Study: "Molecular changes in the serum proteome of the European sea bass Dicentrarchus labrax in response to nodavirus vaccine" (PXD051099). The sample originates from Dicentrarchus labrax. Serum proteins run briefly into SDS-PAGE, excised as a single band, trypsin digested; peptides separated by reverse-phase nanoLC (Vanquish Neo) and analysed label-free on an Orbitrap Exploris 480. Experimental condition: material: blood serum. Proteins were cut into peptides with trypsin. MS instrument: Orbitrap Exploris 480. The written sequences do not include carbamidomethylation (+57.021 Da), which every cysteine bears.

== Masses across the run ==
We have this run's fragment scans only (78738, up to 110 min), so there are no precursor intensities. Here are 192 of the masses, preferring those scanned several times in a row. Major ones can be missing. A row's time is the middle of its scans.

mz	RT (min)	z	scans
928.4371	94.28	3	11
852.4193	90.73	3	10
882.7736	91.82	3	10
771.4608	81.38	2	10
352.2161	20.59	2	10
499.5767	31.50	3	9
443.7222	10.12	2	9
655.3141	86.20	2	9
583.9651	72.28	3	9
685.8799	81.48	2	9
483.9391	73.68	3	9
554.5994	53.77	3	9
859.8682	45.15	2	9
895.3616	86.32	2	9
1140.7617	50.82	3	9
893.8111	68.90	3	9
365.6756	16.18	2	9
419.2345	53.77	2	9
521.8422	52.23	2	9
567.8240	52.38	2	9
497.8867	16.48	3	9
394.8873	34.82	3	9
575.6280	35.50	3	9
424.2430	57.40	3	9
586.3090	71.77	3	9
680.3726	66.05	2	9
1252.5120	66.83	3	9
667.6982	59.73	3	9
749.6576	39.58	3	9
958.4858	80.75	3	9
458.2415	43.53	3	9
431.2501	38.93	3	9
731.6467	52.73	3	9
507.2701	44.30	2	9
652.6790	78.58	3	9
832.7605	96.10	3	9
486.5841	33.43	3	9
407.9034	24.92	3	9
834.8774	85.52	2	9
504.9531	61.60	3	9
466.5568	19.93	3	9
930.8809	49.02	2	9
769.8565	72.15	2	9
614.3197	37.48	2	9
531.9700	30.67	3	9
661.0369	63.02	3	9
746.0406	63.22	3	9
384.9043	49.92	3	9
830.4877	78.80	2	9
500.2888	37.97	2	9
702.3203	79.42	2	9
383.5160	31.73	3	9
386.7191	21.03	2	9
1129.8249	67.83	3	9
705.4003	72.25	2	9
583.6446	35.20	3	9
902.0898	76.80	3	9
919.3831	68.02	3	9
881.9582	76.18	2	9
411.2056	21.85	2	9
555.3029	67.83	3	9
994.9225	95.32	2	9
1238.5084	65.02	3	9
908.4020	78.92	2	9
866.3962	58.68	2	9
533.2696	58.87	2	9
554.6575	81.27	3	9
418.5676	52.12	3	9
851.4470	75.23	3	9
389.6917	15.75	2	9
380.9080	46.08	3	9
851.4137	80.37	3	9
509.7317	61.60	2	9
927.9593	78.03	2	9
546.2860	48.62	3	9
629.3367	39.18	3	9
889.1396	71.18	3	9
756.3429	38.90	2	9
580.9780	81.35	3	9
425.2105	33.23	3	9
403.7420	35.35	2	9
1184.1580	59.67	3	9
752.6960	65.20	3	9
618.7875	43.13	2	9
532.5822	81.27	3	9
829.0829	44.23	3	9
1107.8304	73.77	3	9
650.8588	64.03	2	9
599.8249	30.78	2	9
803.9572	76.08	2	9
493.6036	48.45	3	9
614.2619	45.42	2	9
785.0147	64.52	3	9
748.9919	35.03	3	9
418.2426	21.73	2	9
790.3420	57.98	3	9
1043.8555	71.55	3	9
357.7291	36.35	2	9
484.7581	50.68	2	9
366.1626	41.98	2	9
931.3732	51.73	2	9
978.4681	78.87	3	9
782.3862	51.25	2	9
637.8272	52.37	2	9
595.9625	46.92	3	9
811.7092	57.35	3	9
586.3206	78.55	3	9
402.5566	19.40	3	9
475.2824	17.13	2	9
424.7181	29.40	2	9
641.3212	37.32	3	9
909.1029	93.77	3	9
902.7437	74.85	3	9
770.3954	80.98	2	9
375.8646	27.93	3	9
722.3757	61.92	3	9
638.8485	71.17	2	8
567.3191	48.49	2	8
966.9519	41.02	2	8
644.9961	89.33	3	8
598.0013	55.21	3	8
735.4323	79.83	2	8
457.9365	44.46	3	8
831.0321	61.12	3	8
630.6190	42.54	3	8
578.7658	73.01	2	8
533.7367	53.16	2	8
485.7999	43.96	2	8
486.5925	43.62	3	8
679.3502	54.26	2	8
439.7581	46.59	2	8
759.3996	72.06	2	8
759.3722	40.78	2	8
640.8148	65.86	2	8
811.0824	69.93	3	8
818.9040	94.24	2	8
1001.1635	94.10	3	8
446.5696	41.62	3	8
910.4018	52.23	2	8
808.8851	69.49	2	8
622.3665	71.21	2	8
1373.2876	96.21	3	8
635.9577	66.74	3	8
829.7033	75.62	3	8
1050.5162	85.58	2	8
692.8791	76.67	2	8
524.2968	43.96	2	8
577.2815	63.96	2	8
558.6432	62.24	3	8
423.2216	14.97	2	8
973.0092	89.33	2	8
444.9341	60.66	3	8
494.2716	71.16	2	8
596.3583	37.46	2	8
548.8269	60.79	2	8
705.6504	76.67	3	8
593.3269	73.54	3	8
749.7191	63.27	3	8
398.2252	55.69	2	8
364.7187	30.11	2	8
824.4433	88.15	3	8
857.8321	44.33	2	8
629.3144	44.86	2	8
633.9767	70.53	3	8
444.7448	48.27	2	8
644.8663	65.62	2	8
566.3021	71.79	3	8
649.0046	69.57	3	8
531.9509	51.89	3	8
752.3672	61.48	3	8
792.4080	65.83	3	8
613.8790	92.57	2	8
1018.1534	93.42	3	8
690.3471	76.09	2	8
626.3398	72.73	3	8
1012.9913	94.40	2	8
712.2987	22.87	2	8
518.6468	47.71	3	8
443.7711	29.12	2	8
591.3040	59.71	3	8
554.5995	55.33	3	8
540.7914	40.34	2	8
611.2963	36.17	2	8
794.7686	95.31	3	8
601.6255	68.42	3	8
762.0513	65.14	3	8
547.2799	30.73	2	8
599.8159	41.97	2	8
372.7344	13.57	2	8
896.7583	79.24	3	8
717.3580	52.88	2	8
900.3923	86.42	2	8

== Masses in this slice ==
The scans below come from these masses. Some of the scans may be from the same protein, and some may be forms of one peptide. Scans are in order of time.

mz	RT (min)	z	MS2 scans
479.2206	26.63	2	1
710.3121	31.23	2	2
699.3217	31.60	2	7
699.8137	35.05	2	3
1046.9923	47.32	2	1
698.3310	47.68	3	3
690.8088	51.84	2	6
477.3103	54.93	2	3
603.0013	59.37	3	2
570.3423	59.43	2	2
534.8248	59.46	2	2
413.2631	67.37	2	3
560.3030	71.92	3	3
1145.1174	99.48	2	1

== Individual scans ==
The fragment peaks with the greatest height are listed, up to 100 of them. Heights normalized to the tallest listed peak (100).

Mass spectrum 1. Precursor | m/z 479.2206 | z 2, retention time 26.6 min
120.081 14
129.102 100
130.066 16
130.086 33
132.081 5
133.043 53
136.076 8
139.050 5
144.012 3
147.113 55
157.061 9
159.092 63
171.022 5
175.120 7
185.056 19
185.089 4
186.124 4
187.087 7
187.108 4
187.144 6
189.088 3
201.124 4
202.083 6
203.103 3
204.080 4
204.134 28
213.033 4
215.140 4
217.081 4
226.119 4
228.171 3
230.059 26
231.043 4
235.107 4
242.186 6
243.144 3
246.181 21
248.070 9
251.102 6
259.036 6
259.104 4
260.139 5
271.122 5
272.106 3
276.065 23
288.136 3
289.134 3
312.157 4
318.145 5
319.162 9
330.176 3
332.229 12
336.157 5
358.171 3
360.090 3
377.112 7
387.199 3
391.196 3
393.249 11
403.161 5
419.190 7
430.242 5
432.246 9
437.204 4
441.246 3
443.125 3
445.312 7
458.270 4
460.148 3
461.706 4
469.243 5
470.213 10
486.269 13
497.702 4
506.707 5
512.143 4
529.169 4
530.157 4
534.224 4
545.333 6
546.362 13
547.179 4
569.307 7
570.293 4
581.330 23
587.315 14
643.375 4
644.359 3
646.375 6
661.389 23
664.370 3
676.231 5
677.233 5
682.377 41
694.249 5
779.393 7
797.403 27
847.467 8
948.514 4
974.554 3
Hits:
1) CDTTSFVK, very high, 99%
Source protein: Complement component c3-1 (C3, F8R8R0)
Identified fragments: 147.113 y1 +K, 246.181 y2 +V, 393.249 y3 +F, 581.330 y5 +TS, 682.377 y6 +T, 797.403 y7 +D, 276.065 b2 +CD, 377.112 b3 +T, 129.102 y1-18, 130.086 y1-17, 228.171 y2-18, 664.370 y6-18, 779.393 y7-18, 460.148 b4-18, 547.179 b5-18, 694.249 b6-18, 133.043 a1, 248.070 a2, 470.213 prec-18^2, 318.145 internal TSF-18, 336.157 internal TSF, 437.204 internal TTSF, 120.081 immonium F

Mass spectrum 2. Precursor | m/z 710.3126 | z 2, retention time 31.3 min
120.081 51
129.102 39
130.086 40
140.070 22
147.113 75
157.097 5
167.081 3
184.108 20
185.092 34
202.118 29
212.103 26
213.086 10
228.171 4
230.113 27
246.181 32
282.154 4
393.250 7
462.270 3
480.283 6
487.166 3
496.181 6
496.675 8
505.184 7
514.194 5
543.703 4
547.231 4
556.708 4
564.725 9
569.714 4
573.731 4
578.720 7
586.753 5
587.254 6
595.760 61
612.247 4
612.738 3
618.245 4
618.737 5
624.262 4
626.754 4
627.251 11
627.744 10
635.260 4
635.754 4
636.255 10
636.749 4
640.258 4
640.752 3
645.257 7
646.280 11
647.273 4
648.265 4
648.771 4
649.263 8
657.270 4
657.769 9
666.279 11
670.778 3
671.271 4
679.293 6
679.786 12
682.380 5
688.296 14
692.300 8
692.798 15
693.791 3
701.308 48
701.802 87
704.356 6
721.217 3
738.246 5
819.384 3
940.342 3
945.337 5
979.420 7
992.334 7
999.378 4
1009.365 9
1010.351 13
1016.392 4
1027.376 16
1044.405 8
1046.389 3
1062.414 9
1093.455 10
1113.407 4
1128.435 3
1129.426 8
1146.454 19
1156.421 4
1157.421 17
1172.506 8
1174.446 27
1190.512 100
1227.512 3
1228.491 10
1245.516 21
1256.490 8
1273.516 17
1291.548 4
Against scan 1, the neutral mass is about 462.18 Da heavier. The peaks in common include scan 1's y1, y2, y3 and y6. Shifted by that mass: scan 1's b2 to 738.246 (b6 here).
Hits:
1) QTPNCDTTSFVK with a sodium ion in place of a proton (+21.982 Da) (unlocalised), high, 90%
Source protein: Complement component c3-1 (C3, F8R8R0)
Identified fragments: 147.113 y1 +K, 246.181 y2 +V, 393.250 y3 +F, 480.283 y4 +S, 682.380 y6 +TT, 819.384 y7 +D[Cation:Na], 979.420 y8 +C, 1093.455 y9 +N, 547.231 y9^2, 1190.512 y10 +P, 595.760 y10^2, 1291.548 y11 +T, 646.280 y11^2, 230.113 b2 +QT, 738.246 b6, 940.342 b8 +TT, 1027.376 b9 +S, 1174.446 b10 +F, 1273.516 b11 +V, 129.102 y1-18, 130.086 y1-17, 228.171 y2-18, 462.270 y4-18, 1172.506 y10-18, 586.753 y10-18^2, 212.103 b2-18, 213.086 b2-17, 721.217 b6-17, 1009.365 b9-18, 1010.351 b9-17, 1157.421 b10-17, 1256.490 b11-17, 202.118 a2, 999.378 a9, 1146.454 a10, 1245.516 a11, 701.308 prec-18^2, 701.802 prec-17^2, 120.081 immonium F, 587.254 y10-18^2 isotope

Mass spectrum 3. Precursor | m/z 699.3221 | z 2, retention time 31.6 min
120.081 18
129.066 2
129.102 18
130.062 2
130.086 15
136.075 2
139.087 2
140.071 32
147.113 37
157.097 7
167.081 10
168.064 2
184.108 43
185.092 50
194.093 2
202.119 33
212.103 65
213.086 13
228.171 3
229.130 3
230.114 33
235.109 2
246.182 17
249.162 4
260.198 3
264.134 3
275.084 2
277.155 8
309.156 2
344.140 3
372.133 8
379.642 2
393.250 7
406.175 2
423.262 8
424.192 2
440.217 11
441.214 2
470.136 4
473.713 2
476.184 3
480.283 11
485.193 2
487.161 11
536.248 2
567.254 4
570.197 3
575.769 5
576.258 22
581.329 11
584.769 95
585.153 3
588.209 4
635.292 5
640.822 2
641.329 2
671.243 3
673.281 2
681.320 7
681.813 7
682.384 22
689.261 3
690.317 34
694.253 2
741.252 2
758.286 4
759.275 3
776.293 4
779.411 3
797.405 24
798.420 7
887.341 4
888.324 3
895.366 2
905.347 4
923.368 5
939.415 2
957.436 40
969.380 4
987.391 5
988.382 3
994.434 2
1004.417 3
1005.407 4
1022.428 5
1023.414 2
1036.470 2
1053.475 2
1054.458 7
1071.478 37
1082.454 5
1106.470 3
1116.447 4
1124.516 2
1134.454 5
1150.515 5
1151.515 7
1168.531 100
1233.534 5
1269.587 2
Relative to scan 2, this peptide measures about 21.98 Da lighter. Shared peaks include scan 2's b2, y1, y2, y3, y4 and y6. Moved by the same mass, divided by the ion's charge: scan 2's y7 to 797.405, y8 to 957.436, y9 to 1071.478, y9^2 to 536.248, y10 to 1168.531.
Hits:
1) QTPNCDTTSFVK, very high, 99%
Source protein: Complement component c3-1 (C3, F8R8R0)
Identified fragments: 147.113 y1 +K, 246.182 y2 +V, 393.250 y3 +F, 480.283 y4 +S, 581.329 y5 +T, 682.384 y6 +T, 797.405 y7 +D, 957.436 y8 +C, 1071.478 y9 +N, 536.248 y9^2, 1168.531 y10 +P, 584.769 y10^2, 1269.587 y11 +T, 635.292 y11^2, 230.114 b2 +QT, 441.214 b4 +PN, 129.102 y1-18, 130.086 y1-17, 228.171 y2-18, 1053.475 y9-18, 1054.458 y9-17, 1150.515 y10-18, 1151.515 y10-17, 575.769 y10-18^2, 576.258 y10-17^2, 212.103 b2-18, 213.086 b2-17, 309.156 b3-18, 987.391 b9-18, 1134.454 b10-18, 202.119 a2, 690.317 prec-18^2, 235.109 internal SF, 372.133 internal PNC, 487.161 internal PNCD, 588.209 internal PNCDT, 689.261 internal PNCDTT, 120.081 immonium F

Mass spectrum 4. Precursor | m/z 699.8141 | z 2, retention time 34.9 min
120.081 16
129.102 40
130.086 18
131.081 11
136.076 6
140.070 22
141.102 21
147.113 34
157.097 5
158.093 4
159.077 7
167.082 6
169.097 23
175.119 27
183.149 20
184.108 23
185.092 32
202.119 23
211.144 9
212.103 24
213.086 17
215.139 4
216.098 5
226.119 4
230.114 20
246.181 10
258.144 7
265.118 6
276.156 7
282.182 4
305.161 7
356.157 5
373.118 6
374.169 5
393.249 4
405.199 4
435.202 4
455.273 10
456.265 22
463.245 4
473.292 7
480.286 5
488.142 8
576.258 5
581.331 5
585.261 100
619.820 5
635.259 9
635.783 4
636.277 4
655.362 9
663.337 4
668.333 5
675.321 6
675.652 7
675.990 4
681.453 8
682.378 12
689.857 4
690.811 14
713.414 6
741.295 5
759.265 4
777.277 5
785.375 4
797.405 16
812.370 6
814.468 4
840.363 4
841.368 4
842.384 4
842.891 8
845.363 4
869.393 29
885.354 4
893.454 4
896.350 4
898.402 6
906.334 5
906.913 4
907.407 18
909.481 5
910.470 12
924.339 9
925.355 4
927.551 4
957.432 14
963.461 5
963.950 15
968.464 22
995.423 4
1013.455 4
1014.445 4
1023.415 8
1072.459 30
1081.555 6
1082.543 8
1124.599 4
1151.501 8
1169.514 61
Against scan 3, this peptide measures about 0.98 Da heavier. Shared peaks include scan 3's y1, y2, y3, y4, y5, y6, y7 and y8. Moved by the same mass, divided by the ion's charge: that scan's y9 to 1072.459, y10 to 1169.514, y10^2 to 585.261, y11^2 to 635.783.
Hits:
1) QTPN[Deamidated]CDTTSFVK, very high, 99%
Source protein: Complement component c3-1 (C3, F8R8R0)
Identified fragments: 147.113 y1 +K, 246.181 y2 +V, 393.249 y3 +F, 480.286 y4 +S, 581.331 y5 +T, 682.378 y6 +T, 797.405 y7 +D, 957.432 y8 +C, 1072.459 y9 +N[Deamidated], 1169.514 y10 +P, 585.261 y10^2, 635.783 y11^2 +T, 230.114 b2 +QT, 129.102 y1-18, 130.086 y1-17, 1151.501 y10-18, 576.258 y10-18^2, 212.103 b2-18, 213.086 b2-17, 202.119 a2, 690.811 prec-18^2, 373.118 internal PN[Deamidated]C, 488.142 internal PN[Deamidated]CD, 120.081 immonium F

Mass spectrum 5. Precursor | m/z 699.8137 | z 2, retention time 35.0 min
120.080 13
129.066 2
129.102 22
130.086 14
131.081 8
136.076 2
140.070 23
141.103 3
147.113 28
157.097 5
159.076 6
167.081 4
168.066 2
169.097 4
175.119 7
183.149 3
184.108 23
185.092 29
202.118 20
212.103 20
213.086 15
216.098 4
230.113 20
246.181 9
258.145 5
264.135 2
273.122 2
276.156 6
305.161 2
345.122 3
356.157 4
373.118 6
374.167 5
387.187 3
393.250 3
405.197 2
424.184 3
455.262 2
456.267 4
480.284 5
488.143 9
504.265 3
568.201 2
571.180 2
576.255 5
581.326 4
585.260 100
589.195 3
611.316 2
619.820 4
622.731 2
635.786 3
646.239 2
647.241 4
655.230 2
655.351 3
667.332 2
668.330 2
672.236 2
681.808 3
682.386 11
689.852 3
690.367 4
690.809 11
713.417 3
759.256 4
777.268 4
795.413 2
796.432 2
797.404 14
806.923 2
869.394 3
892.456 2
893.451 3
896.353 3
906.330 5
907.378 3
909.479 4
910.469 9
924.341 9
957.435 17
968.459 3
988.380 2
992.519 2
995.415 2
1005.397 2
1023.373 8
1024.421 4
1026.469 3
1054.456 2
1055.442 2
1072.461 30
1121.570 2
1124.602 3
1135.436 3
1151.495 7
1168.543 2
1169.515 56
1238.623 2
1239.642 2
Same precursor as scan 4 and at about the same time. The peaks in common include scan 4's y4, y5, y7, y8, y9, y10, y10^2 and y11^2.
Hits:
1) QTPN[Deamidated]CDTTSFVK, very high, 99%
Source protein: Complement component c3-1 (C3, F8R8R0)
Identified fragments: 147.113 y1 +K, 246.181 y2 +V, 393.250 y3 +F, 480.284 y4 +S, 581.326 y5 +T, 797.404 y7 +DT, 957.435 y8 +C, 1072.461 y9 +N[Deamidated], 1169.515 y10 +P, 585.260 y10^2, 635.786 y11^2 +T, 230.113 b2 +QT, 129.102 y1-18, 130.086 y1-17, 1054.456 y9-18, 1055.442 y9-17, 1151.495 y10-18, 576.255 y10-18^2, 212.103 b2-18, 213.086 b2-17, 424.184 b4-18, 1135.436 b10-18, 202.118 a2, 690.809 prec-18^2, 373.118 internal PN[Deamidated]C, 488.143 internal PN[Deamidated]CD, 589.195 internal PN[Deamidated]CDT, 120.080 immonium F

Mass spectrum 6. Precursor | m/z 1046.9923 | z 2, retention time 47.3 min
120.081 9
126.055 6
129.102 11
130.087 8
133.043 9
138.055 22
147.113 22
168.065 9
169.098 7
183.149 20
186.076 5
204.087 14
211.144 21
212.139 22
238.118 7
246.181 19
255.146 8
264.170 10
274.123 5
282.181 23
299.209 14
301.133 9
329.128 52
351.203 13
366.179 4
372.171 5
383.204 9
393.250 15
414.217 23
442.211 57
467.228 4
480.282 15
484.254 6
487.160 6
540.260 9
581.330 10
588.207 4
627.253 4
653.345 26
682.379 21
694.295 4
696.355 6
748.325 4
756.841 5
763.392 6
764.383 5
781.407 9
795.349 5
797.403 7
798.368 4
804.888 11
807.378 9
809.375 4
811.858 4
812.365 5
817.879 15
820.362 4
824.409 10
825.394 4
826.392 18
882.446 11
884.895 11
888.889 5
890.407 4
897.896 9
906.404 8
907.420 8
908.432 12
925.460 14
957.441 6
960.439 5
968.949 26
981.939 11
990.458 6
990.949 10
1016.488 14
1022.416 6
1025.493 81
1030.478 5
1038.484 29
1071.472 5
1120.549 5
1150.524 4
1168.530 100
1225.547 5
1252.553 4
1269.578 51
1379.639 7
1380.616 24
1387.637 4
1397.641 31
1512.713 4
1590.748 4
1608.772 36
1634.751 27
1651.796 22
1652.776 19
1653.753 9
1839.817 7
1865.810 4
Against scan 4, this peptide measures about 694.36 Da heavier. Shared peaks include scan 4's y1, y2, y3, y4, y5, y6, y7 and y8.
Hits:
1) LPACPR[Deamidated]QTPNCDTTSFVK, high, 90%
Source protein: Complement component c3-1 (C3, F8R8R0)
Identified fragments: 147.113 y1 +K, 246.181 y2 +V, 393.250 y3 +F, 480.282 y4 +S, 581.330 y5 +T, 682.379 y6 +T, 797.403 y7 +D, 957.441 y8 +C, 1071.472 y9 +N, 1168.530 y10 +P, 1269.578 y11 +T, 1397.641 y12 +Q, 826.392 y14^2 +PR[Deamidated], 906.404 y15^2 +C, 990.458 y17^2 +PA, 211.144 b2 +LP, 282.181 b3 +A, 442.211 b4 +C, 696.355 b6 +PR[Deamidated], 824.409 b7 +Q, 925.460 b8 +T, 129.102 y1-18, 130.087 y1-17, 1150.524 y10-18, 1252.553 y11-17, 1379.639 y12-18, 1380.616 y12-17, 1634.751 y14-17, 817.879 y14-17^2, 897.896 y15-17^2, 1865.810 y16-17, 981.939 y17-17^2, 264.170 b3-18, 807.378 b7-17, 908.432 b8-17, 748.325 b13-17^2, 183.149 a2, 414.217 a4, 1038.484 prec-17^2, 169.098 internal PA, 255.146 internal PR[Deamidated], 329.128 internal PAC, 383.204 internal PR[Deamidated]Q, 484.254 internal PR[Deamidated]QT, 487.160 internal PNCD, 588.207 internal PNCDT, 120.081 immonium F, 133.043 immonium C(cam)

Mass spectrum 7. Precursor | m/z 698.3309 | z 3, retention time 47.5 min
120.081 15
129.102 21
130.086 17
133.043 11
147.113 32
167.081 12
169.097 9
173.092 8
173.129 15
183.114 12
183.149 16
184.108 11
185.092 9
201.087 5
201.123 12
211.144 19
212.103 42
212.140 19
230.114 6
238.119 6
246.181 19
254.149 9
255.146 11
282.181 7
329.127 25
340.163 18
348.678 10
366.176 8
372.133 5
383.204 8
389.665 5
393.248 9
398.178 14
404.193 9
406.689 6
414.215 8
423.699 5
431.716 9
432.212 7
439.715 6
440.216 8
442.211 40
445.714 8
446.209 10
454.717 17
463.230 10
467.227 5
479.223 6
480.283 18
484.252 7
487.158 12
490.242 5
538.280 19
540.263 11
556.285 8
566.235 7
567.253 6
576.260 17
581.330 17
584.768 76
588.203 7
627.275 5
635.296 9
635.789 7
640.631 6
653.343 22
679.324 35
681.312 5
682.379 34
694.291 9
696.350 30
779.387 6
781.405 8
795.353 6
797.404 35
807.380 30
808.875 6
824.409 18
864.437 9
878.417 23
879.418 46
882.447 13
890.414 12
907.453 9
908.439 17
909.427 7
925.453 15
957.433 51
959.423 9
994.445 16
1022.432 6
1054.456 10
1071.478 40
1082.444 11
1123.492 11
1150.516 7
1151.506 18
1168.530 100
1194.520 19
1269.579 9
The same neutral mass as scan 6, in a different charge state and at about the same time. Shared peaks include scan 6's y4, y5, y6, y7, y8, y9, y10 and y11.
Hits:
1) LPACPR[Deamidated]QTPNCDTTSFVK, high, 90%
Source protein: Complement component c3-1 (C3, F8R8R0)
Identified fragments: 147.113 y1 +K, 246.181 y2 +V, 393.248 y3 +F, 480.283 y4 +S, 581.330 y5 +T, 682.379 y6 +T, 797.404 y7 +D, 957.433 y8 +C, 479.223 y8^2, 1071.478 y9 +N, 1168.530 y10 +P, 584.768 y10^2, 1269.579 y11 +T, 635.296 y11^2, 211.144 b2 +LP, 282.181 b3 +A, 442.211 b4 +C, 696.350 b6 +PR[Deamidated], 348.678 b6^2, 824.409 b7 +Q, 925.453 b8 +T, 463.230 b8^2, 129.102 y1-18, 130.086 y1-17, 779.387 y7-18, 1054.456 y9-17, 1150.516 y10-18, 1151.506 y10-17, 576.260 y10-17^2, 679.324 b6-17, 340.163 b6-17^2, 807.380 b7-17, 404.193 b7-17^2, 907.453 b8-18, 454.717 b8-17^2, 183.149 a2, 414.215 a4, 169.097 internal PA, 184.108 internal PN-28, 212.103 internal PN, 230.114 internal QT, 255.146 internal PR[Deamidated], 329.127 internal PAC, 372.133 internal PNC, 383.204 internal PR[Deamidated]Q, 484.252 internal PR[Deamidated]QT, 487.158 internal PNCD, 120.081 immonium F, 133.043 immonium C(cam)

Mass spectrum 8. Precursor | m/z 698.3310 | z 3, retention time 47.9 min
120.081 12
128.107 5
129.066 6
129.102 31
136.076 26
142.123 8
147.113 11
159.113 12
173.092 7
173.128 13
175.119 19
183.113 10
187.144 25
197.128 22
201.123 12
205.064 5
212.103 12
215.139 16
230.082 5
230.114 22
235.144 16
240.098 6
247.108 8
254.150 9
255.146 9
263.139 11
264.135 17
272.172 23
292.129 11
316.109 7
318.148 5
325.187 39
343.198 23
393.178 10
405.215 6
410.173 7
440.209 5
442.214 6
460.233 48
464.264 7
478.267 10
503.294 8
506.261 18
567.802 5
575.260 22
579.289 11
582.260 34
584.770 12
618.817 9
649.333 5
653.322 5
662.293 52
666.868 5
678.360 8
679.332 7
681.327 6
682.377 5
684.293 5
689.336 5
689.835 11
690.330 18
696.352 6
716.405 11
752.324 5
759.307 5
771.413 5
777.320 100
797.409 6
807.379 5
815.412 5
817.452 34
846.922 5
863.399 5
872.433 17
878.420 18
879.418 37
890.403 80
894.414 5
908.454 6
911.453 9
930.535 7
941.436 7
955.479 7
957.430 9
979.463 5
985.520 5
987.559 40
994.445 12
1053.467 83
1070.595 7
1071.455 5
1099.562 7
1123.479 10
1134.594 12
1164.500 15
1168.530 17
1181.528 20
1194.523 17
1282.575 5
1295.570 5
Hits:
1) LPACPR[Deamidated]QTPNCDTTSFVK, low, 40%
Source protein: Complement component c3-1 (C3, F8R8R0), if the peptide is right
Identified fragments: 147.113 y1 +K, 197.128 y3^2 +FV, 682.377 y6 +TTS, 797.409 y7 +D, 957.430 y8 +C, 1168.530 y10 +PN, 584.770 y10^2, 442.214 b4, 696.352 b6 +PR[Deamidated], 129.102 y1-18, 1053.467 y9-18, 679.332 b6-17, 807.379 b7-17, 120.081 immonium F

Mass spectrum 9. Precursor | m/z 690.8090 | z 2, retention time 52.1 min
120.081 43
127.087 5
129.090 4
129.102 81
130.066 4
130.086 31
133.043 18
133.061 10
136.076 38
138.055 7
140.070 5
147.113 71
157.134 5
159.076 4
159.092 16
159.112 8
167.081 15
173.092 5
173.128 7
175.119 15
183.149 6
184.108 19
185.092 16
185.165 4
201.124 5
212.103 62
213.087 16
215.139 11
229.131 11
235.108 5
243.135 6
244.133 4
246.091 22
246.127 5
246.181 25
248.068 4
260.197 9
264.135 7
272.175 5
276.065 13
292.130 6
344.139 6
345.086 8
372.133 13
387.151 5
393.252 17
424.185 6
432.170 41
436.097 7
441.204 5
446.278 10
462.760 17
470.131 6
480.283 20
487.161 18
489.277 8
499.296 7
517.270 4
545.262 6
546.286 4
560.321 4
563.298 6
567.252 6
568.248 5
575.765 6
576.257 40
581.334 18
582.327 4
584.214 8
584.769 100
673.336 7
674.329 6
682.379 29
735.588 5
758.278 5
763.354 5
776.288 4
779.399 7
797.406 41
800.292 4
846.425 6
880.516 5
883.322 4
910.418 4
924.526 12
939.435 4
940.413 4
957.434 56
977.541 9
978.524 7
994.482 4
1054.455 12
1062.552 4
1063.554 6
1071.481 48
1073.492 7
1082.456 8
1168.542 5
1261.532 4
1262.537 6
Against scan 3, this peptide measures about 17.03 Da lighter. The peaks in common include scan 3's y4, y5, y6, y7, y8, y9, y10 and y10^2. Shifted by that mass: scan 3's b2 to 213.087, b4 to 424.185.
Hits:
1) [Gln->pyro-Glu]-QTPNCDTTSFVK, very high, 99%
Source protein: Complement component c3-1 (C3, F8R8R0)
Identified fragments: 147.113 y1 +K, 246.181 y2 +V, 393.252 y3 +F, 480.283 y4 +S, 581.334 y5 +T, 682.379 y6 +T, 797.406 y7 +D, 957.434 y8 +C, 1071.481 y9 +N, 1168.542 y10 +P, 584.769 y10^2, 213.087 b2 +[Gln->pyro-Glu]-QT, 424.185 b4 +PN, 584.214 b5 +C, 800.292 b7 +DT, 129.102 y1-18, 130.086 y1-17, 779.399 y7-18, 939.435 y8-18, 940.413 y8-17, 1054.455 y9-17, 575.765 y10-18^2, 576.257 y10-17^2, 292.130 b3-18, 883.322 b8-18, 185.092 a2, 184.108 internal PN-28, 212.103 internal PN, 235.108 internal SF, 276.065 internal CD, 372.133 internal PNC, 487.161 internal PNCD, 120.081 immonium F, 133.043 immonium C(cam)

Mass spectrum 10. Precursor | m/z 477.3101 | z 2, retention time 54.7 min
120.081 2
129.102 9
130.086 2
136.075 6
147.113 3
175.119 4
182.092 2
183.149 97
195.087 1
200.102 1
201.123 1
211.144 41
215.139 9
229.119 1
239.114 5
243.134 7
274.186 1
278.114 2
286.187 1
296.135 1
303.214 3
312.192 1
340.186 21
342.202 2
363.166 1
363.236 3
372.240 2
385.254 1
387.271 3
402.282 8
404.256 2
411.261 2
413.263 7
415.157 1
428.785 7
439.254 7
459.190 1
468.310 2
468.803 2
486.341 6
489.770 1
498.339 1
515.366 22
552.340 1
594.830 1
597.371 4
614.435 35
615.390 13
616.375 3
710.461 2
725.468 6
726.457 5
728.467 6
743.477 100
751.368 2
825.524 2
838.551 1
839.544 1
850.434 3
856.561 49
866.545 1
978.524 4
Hits:
1) PLEVIVRK, very high, 99%
Source protein: Complement component c3-1 (C3, F8R8R0)
Identified fragments: 147.113 y1 +K, 303.214 y2 +R, 402.282 y3 +V, 515.366 y4 +I, 614.435 y5 +V, 743.477 y6 +E, 372.240 y6^2, 856.561 y7 +L, 428.785 y7^2, 211.144 b2 +PL, 340.186 b3 +E, 439.254 b4 +V, 552.340 b5 +I, 404.256 b7^2 +VR, 129.102 y1-18, 130.086 y1-17, 286.187 y2-17, 385.254 y3-17, 498.339 y4-17, 725.468 y6-18, 726.457 y6-17, 363.236 y6-18^2, 838.551 y7-18, 183.149 a2, 312.192 a3, 411.261 a4, 468.310 prec-18^2, 201.123 internal EV-28, 215.139 internal LE-28, 229.119 internal EV, 243.134 internal LE, 342.202 internal LEV

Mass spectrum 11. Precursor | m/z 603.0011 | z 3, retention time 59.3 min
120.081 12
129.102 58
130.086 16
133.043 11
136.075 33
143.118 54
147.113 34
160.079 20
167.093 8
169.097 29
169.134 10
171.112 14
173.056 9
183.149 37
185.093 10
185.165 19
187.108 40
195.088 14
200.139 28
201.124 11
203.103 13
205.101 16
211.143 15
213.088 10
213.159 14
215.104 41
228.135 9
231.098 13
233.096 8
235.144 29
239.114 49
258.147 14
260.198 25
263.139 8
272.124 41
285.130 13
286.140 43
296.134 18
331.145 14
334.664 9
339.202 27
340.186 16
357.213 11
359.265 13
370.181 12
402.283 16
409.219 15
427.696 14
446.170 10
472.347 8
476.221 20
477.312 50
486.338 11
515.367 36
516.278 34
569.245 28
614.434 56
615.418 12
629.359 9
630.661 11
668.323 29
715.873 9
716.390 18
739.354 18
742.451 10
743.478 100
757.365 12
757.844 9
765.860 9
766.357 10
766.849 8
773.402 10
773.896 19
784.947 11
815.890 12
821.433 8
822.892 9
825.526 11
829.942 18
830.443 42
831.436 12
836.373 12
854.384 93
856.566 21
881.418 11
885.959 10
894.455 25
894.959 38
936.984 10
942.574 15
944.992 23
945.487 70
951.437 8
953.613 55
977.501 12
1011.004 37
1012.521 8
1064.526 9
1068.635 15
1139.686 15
Against scan 10, the neutral mass is about 853.38 Da heavier. The peaks in common include that scan's y1, y3, y4, y5, y6 and y7. Moved by the same mass: that scan's b2 to 1064.526 (b10 here).
Hits:
1) THGICVADPLEVIVRK, very high, 99%
Source protein: Complement component c3-1 (C3, F8R8R0)
Identified fragments: 147.113 y1 +K, 402.283 y3 +VR, 515.367 y4 +I, 614.434 y5 +V, 743.478 y6 +E, 856.566 y7 +L, 953.613 y8 +P, 477.312 y8^2, 1068.635 y9 +D, 1139.686 y10 +A, 784.947 y14^2, 239.114 b2 +TH, 296.134 b3 +G, 409.219 b4 +I, 569.245 b5 +C, 285.130 b5^2, 668.323 b6 +V, 334.664 b6^2, 739.354 b7 +A, 370.181 b7^2, 854.384 b8 +D, 427.696 b8^2, 951.437 b9 +P, 476.221 b9^2, 1064.526 b10 +L, 129.102 y1-18, 130.086 y1-17, 836.373 b8-18, 286.140 internal VAD, 331.145 internal GIC, 340.186 internal PLE, 446.170 internal CVAD, 133.043 immonium C(cam)

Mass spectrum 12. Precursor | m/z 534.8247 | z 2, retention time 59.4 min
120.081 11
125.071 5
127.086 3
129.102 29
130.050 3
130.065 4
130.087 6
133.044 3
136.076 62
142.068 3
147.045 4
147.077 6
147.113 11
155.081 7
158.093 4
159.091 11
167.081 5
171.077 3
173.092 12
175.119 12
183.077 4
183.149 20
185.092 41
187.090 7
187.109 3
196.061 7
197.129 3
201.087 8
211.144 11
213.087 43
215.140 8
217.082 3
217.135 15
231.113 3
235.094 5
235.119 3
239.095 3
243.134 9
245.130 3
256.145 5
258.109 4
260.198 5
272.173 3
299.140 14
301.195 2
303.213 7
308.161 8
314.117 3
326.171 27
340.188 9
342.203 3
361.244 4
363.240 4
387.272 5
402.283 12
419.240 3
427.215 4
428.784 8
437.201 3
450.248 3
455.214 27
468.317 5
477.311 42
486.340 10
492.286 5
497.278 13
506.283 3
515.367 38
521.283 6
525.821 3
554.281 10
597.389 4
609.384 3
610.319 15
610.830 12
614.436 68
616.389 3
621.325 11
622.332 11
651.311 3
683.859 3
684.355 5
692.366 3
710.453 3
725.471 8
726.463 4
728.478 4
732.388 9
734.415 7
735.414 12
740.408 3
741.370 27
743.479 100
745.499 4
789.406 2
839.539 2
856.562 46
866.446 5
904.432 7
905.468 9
Relative to scan 10, the neutral mass is about 115.03 Da heavier. Shared peaks include that scan's y1, y2, y3, y4, y5, y6, y7 and y7^2. Moved by the same mass: scan 10's b2 to 326.171 (b3 here), b3 to 455.214 (b4 here), b4 to 554.281 (b5 here).
Hits:
1) DPLEVIVRK, very high, 99%
Source protein: Complement component c3-1 (C3, F8R8R0)
Identified fragments: 147.113 y1 +K, 303.213 y2 +R, 402.283 y3 +V, 515.367 y4 +I, 614.436 y5 +V, 743.479 y6 +E, 856.562 y7 +L, 428.784 y7^2, 477.311 y8^2 +P, 213.087 b2 +DP, 326.171 b3 +L, 455.214 b4 +E, 554.281 b5 +V, 129.102 y1-18, 130.087 y1-17, 725.471 y6-18, 363.240 y6-18^2, 839.539 y7-17, 308.161 b3-18, 437.201 b4-18, 185.092 a2, 525.821 prec-18^2, 183.149 internal PL-28, 211.144 internal PL, 215.140 internal LE-28, 243.134 internal LE, 340.188 internal PLE, 342.203 internal LEV

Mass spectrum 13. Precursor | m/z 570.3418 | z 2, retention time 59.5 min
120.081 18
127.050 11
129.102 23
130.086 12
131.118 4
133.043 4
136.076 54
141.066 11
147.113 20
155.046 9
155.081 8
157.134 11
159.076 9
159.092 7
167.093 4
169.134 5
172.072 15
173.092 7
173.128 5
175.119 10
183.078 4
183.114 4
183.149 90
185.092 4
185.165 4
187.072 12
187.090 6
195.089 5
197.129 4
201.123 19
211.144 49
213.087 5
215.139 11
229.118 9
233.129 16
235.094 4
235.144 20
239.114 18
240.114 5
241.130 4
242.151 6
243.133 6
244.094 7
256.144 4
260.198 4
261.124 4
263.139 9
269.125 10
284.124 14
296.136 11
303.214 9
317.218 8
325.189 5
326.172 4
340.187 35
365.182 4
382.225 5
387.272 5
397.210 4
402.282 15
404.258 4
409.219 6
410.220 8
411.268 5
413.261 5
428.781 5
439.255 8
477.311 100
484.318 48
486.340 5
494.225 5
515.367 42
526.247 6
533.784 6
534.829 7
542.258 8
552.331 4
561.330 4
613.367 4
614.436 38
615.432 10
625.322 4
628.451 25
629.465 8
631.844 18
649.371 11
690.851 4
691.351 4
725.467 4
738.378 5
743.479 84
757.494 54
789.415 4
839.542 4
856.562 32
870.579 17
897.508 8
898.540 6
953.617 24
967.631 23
Relative to scan 12, this peptide measures about 71.03 Da heavier. Recurring here: scan 12's y2, y3, y4, y5, y6, y7, y7^2 and y8^2. Shifted by that mass: that scan's b2 to 284.124 (b3 here), b3 to 397.210 (b4 here), b4 to 526.247 (b5 here), b5 to 625.322 (b6 here).
Hits:
1) ADPLEVIVRK, very high, 99%
Source protein: Complement component c3-1 (C3, F8R8R0)
Identified fragments: 147.113 y1 +K, 303.214 y2 +R, 402.282 y3 +V, 515.367 y4 +I, 614.436 y5 +V, 743.479 y6 +E, 856.562 y7 +L, 428.781 y7^2, 953.617 y8 +P, 477.311 y8^2, 534.829 y9^2 +D, 187.072 b2 +AD, 284.124 b3 +P, 397.210 b4 +L, 526.247 b5 +E, 625.322 b6 +V, 129.102 y1-18, 130.086 y1-17, 725.467 y6-18, 839.542 y7-17, 159.076 a2, 326.172 internal DPL, 340.187 internal PLE, 439.255 internal PLEV

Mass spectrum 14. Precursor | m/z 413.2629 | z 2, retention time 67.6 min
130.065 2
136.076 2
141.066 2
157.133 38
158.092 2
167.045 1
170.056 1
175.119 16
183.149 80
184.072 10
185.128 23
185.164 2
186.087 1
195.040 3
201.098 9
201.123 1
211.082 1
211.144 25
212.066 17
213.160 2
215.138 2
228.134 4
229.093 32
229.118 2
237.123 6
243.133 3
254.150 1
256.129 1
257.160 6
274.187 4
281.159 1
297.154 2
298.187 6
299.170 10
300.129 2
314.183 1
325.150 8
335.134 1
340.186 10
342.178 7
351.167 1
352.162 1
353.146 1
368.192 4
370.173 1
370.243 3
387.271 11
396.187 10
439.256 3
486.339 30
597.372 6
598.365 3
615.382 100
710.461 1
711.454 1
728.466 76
Against scan 10, this peptide measures about 128.09 Da lighter. Recurring here: scan 10's b2, b3 and b4. Shifted by that mass: that scan's y2 to 175.119 (y1 here), y3 to 274.187 (y2 here), y4 to 387.271 (y3 here), y5 to 486.339 (y4 here), y6 to 615.382 (y5 here).
Hits:
1) PLEVIVR, very high, 99%
Source protein: Complement component c3-1 (C3, F8R8R0)
Identified fragments: 175.119 y1 +R, 274.187 y2 +V, 387.271 y3 +I, 486.339 y4 +V, 615.382 y5 +E, 728.466 y6 +L, 211.144 b2 +PL, 340.186 b3 +E, 439.256 b4 +V, 158.092 y1-17, 257.160 y2-17, 370.243 y3-17, 597.372 y5-18, 710.461 y6-18, 183.149 a2, 185.164 internal VI-28, 201.123 internal EV-28, 213.160 internal VI, 215.138 internal LE-28, 229.118 internal EV, 243.133 internal LE

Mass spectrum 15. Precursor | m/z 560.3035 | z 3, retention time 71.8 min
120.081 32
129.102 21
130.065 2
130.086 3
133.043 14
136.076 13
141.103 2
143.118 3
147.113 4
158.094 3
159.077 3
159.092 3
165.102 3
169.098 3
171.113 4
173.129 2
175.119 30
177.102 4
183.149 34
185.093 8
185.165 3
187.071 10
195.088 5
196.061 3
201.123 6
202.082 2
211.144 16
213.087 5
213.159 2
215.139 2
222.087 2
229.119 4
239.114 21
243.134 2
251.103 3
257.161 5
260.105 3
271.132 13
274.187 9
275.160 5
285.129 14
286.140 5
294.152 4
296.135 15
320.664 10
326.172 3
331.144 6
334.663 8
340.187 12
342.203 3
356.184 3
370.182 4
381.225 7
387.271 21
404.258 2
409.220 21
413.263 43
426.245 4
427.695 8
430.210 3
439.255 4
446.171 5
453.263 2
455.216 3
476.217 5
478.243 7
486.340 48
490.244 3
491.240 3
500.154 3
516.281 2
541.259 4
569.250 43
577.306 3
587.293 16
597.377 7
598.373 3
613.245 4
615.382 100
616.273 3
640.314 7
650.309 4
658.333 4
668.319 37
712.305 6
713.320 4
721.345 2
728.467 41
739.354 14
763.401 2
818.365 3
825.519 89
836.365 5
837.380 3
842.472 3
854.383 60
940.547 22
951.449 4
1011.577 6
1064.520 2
Compared with scan 11, the neutral mass is about 128.09 Da lighter. Recurring here: scan 11's b6, b6^2, b7, b7^2, b8, b8^2, b9^2 and b10. Shifted by that mass: that scan's y3 to 274.187 (y2 here), y4 to 387.271 (y3 here), y5 to 486.340 (y4 here), y6 to 615.382 (y5 here), y7 to 728.467 (y6 here).
Hits:
1) THGICVADPLEVIVR, very high, 99%
Source protein: Complement component c3-1 (C3, F8R8R0)
Identified fragments: 175.119 y1 +R, 274.187 y2 +V, 387.271 y3 +I, 486.340 y4 +V, 615.382 y5 +E, 728.467 y6 +L, 825.519 y7 +P, 413.263 y7^2, 940.547 y8 +D, 1011.577 y9 +A, 239.114 b2 +TH, 296.135 b3 +G, 409.220 b4 +I, 569.250 b5 +C, 285.129 b5^2, 668.319 b6 +V, 334.663 b6^2, 739.354 b7 +A, 370.182 b7^2, 854.383 b8 +D, 427.695 b8^2, 476.217 b9^2 +P, 1064.520 b10 +L, 158.094 y1-17, 257.161 y2-17, 597.377 y5-18, 404.258 y7-18^2, 650.309 b6-18, 721.345 b7-18, 836.365 b8-18, 381.225 a4, 541.259 a5, 143.118 internal GI-28, 159.077 internal AD-28, 171.113 internal GI, 183.149 internal PL-28, 185.093 internal DP-28, 185.165 internal VI-28, 187.071 internal AD, 195.088 internal HG, 201.123 internal EV-28, 211.144 internal PL, 213.087 internal DP, 213.159 internal VI, 215.139 internal LE-28, 229.119 internal EV, 243.134 internal LE, 260.105 internal CV, 286.140 internal VAD, 326.172 internal DPL, 331.144 internal GIC, 340.187 internal PLE, 342.203 internal LEV, 430.210 internal GICV, 439.255 internal PLEV, 446.171 internal CVAD, 455.216 internal DPLE, 133.043 immonium C(cam)

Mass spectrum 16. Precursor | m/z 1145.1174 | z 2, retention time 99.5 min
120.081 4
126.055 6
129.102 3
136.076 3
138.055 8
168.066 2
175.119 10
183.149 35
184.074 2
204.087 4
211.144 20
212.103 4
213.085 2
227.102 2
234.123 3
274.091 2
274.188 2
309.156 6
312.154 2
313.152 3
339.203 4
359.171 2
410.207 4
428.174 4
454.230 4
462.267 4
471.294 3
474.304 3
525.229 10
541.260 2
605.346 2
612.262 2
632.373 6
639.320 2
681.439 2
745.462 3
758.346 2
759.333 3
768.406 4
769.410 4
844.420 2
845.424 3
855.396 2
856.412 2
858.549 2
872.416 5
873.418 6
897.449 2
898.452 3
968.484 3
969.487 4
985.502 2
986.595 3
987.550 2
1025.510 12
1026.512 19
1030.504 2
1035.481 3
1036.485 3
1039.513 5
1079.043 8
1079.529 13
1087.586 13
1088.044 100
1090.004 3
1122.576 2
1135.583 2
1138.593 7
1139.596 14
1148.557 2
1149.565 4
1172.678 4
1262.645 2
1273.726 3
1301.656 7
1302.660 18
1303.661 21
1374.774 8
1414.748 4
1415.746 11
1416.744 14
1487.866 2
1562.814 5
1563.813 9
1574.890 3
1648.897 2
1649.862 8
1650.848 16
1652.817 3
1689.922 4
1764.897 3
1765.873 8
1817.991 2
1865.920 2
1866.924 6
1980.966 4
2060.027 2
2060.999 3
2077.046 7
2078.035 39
Hits:
1) NFPLQDSITTWQIIGISLSR, high, 90%
Source protein: Complement component c3-1 (C3, F8R8R0)
Identified fragments: 175.119 y1 +R, 462.267 y4 +SLS, 632.373 y6 +GI, 745.462 y7 +I, 858.549 y8 +I, 986.595 y9 +Q, 1172.678 y10 +W, 1273.726 y11 +T, 1374.774 y12 +T, 1487.866 y13 +I, 1574.890 y14 +S, 1689.922 y15 +D, 1817.991 y16 +Q, 359.171 b3 +NFP, 897.449 b8-18, 234.123 a2, 120.081 immonium F

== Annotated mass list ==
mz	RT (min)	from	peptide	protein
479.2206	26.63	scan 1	CDTTSFVK	Complement component c3-1 (F8R8R0)
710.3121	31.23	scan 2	QTPNCDTTSFVK plus a sodium ion in place of a proton (+21.982 Da), site not determined	Complement component c3-1 (F8R8R0)
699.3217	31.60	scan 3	QTPNCDTTSFVK	Complement component c3-1 (F8R8R0)
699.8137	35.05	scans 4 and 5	QTPN[Deamidated]CDTTSFVK	Complement component c3-1 (F8R8R0)
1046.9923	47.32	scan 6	LPACPR[Deamidated]QTPNCDTTSFVK	Complement component c3-1 (F8R8R0)
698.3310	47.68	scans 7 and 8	LPACPR[Deamidated]QTPNCDTTSFVK	Complement component c3-1 (F8R8R0)
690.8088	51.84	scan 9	[Gln->pyro-Glu]-QTPNCDTTSFVK	Complement component c3-1 (F8R8R0)
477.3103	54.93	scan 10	PLEVIVRK	Complement component c3-1 (F8R8R0)
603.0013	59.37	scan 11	THGICVADPLEVIVRK	Complement component c3-1 (F8R8R0)
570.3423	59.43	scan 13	ADPLEVIVRK	Complement component c3-1 (F8R8R0)
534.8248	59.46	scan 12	DPLEVIVRK	Complement component c3-1 (F8R8R0)
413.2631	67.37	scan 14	PLEVIVR	Complement component c3-1 (F8R8R0)
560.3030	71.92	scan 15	THGICVADPLEVIVR	Complement component c3-1 (F8R8R0)
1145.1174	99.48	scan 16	NFPLQDSITTWQIIGISLSR	Complement component c3-1 (F8R8R0)

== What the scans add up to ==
- Scans 1, 2, 3, 4, 5, 6, 7, 9, 10, 11, 12, 13, 14, 15 and 16: 10 peptides of Complement component c3-1 (C3, F8R8R0). These scans cover residues 765-818 of its 1653 residues. Scan 8 may belong here too.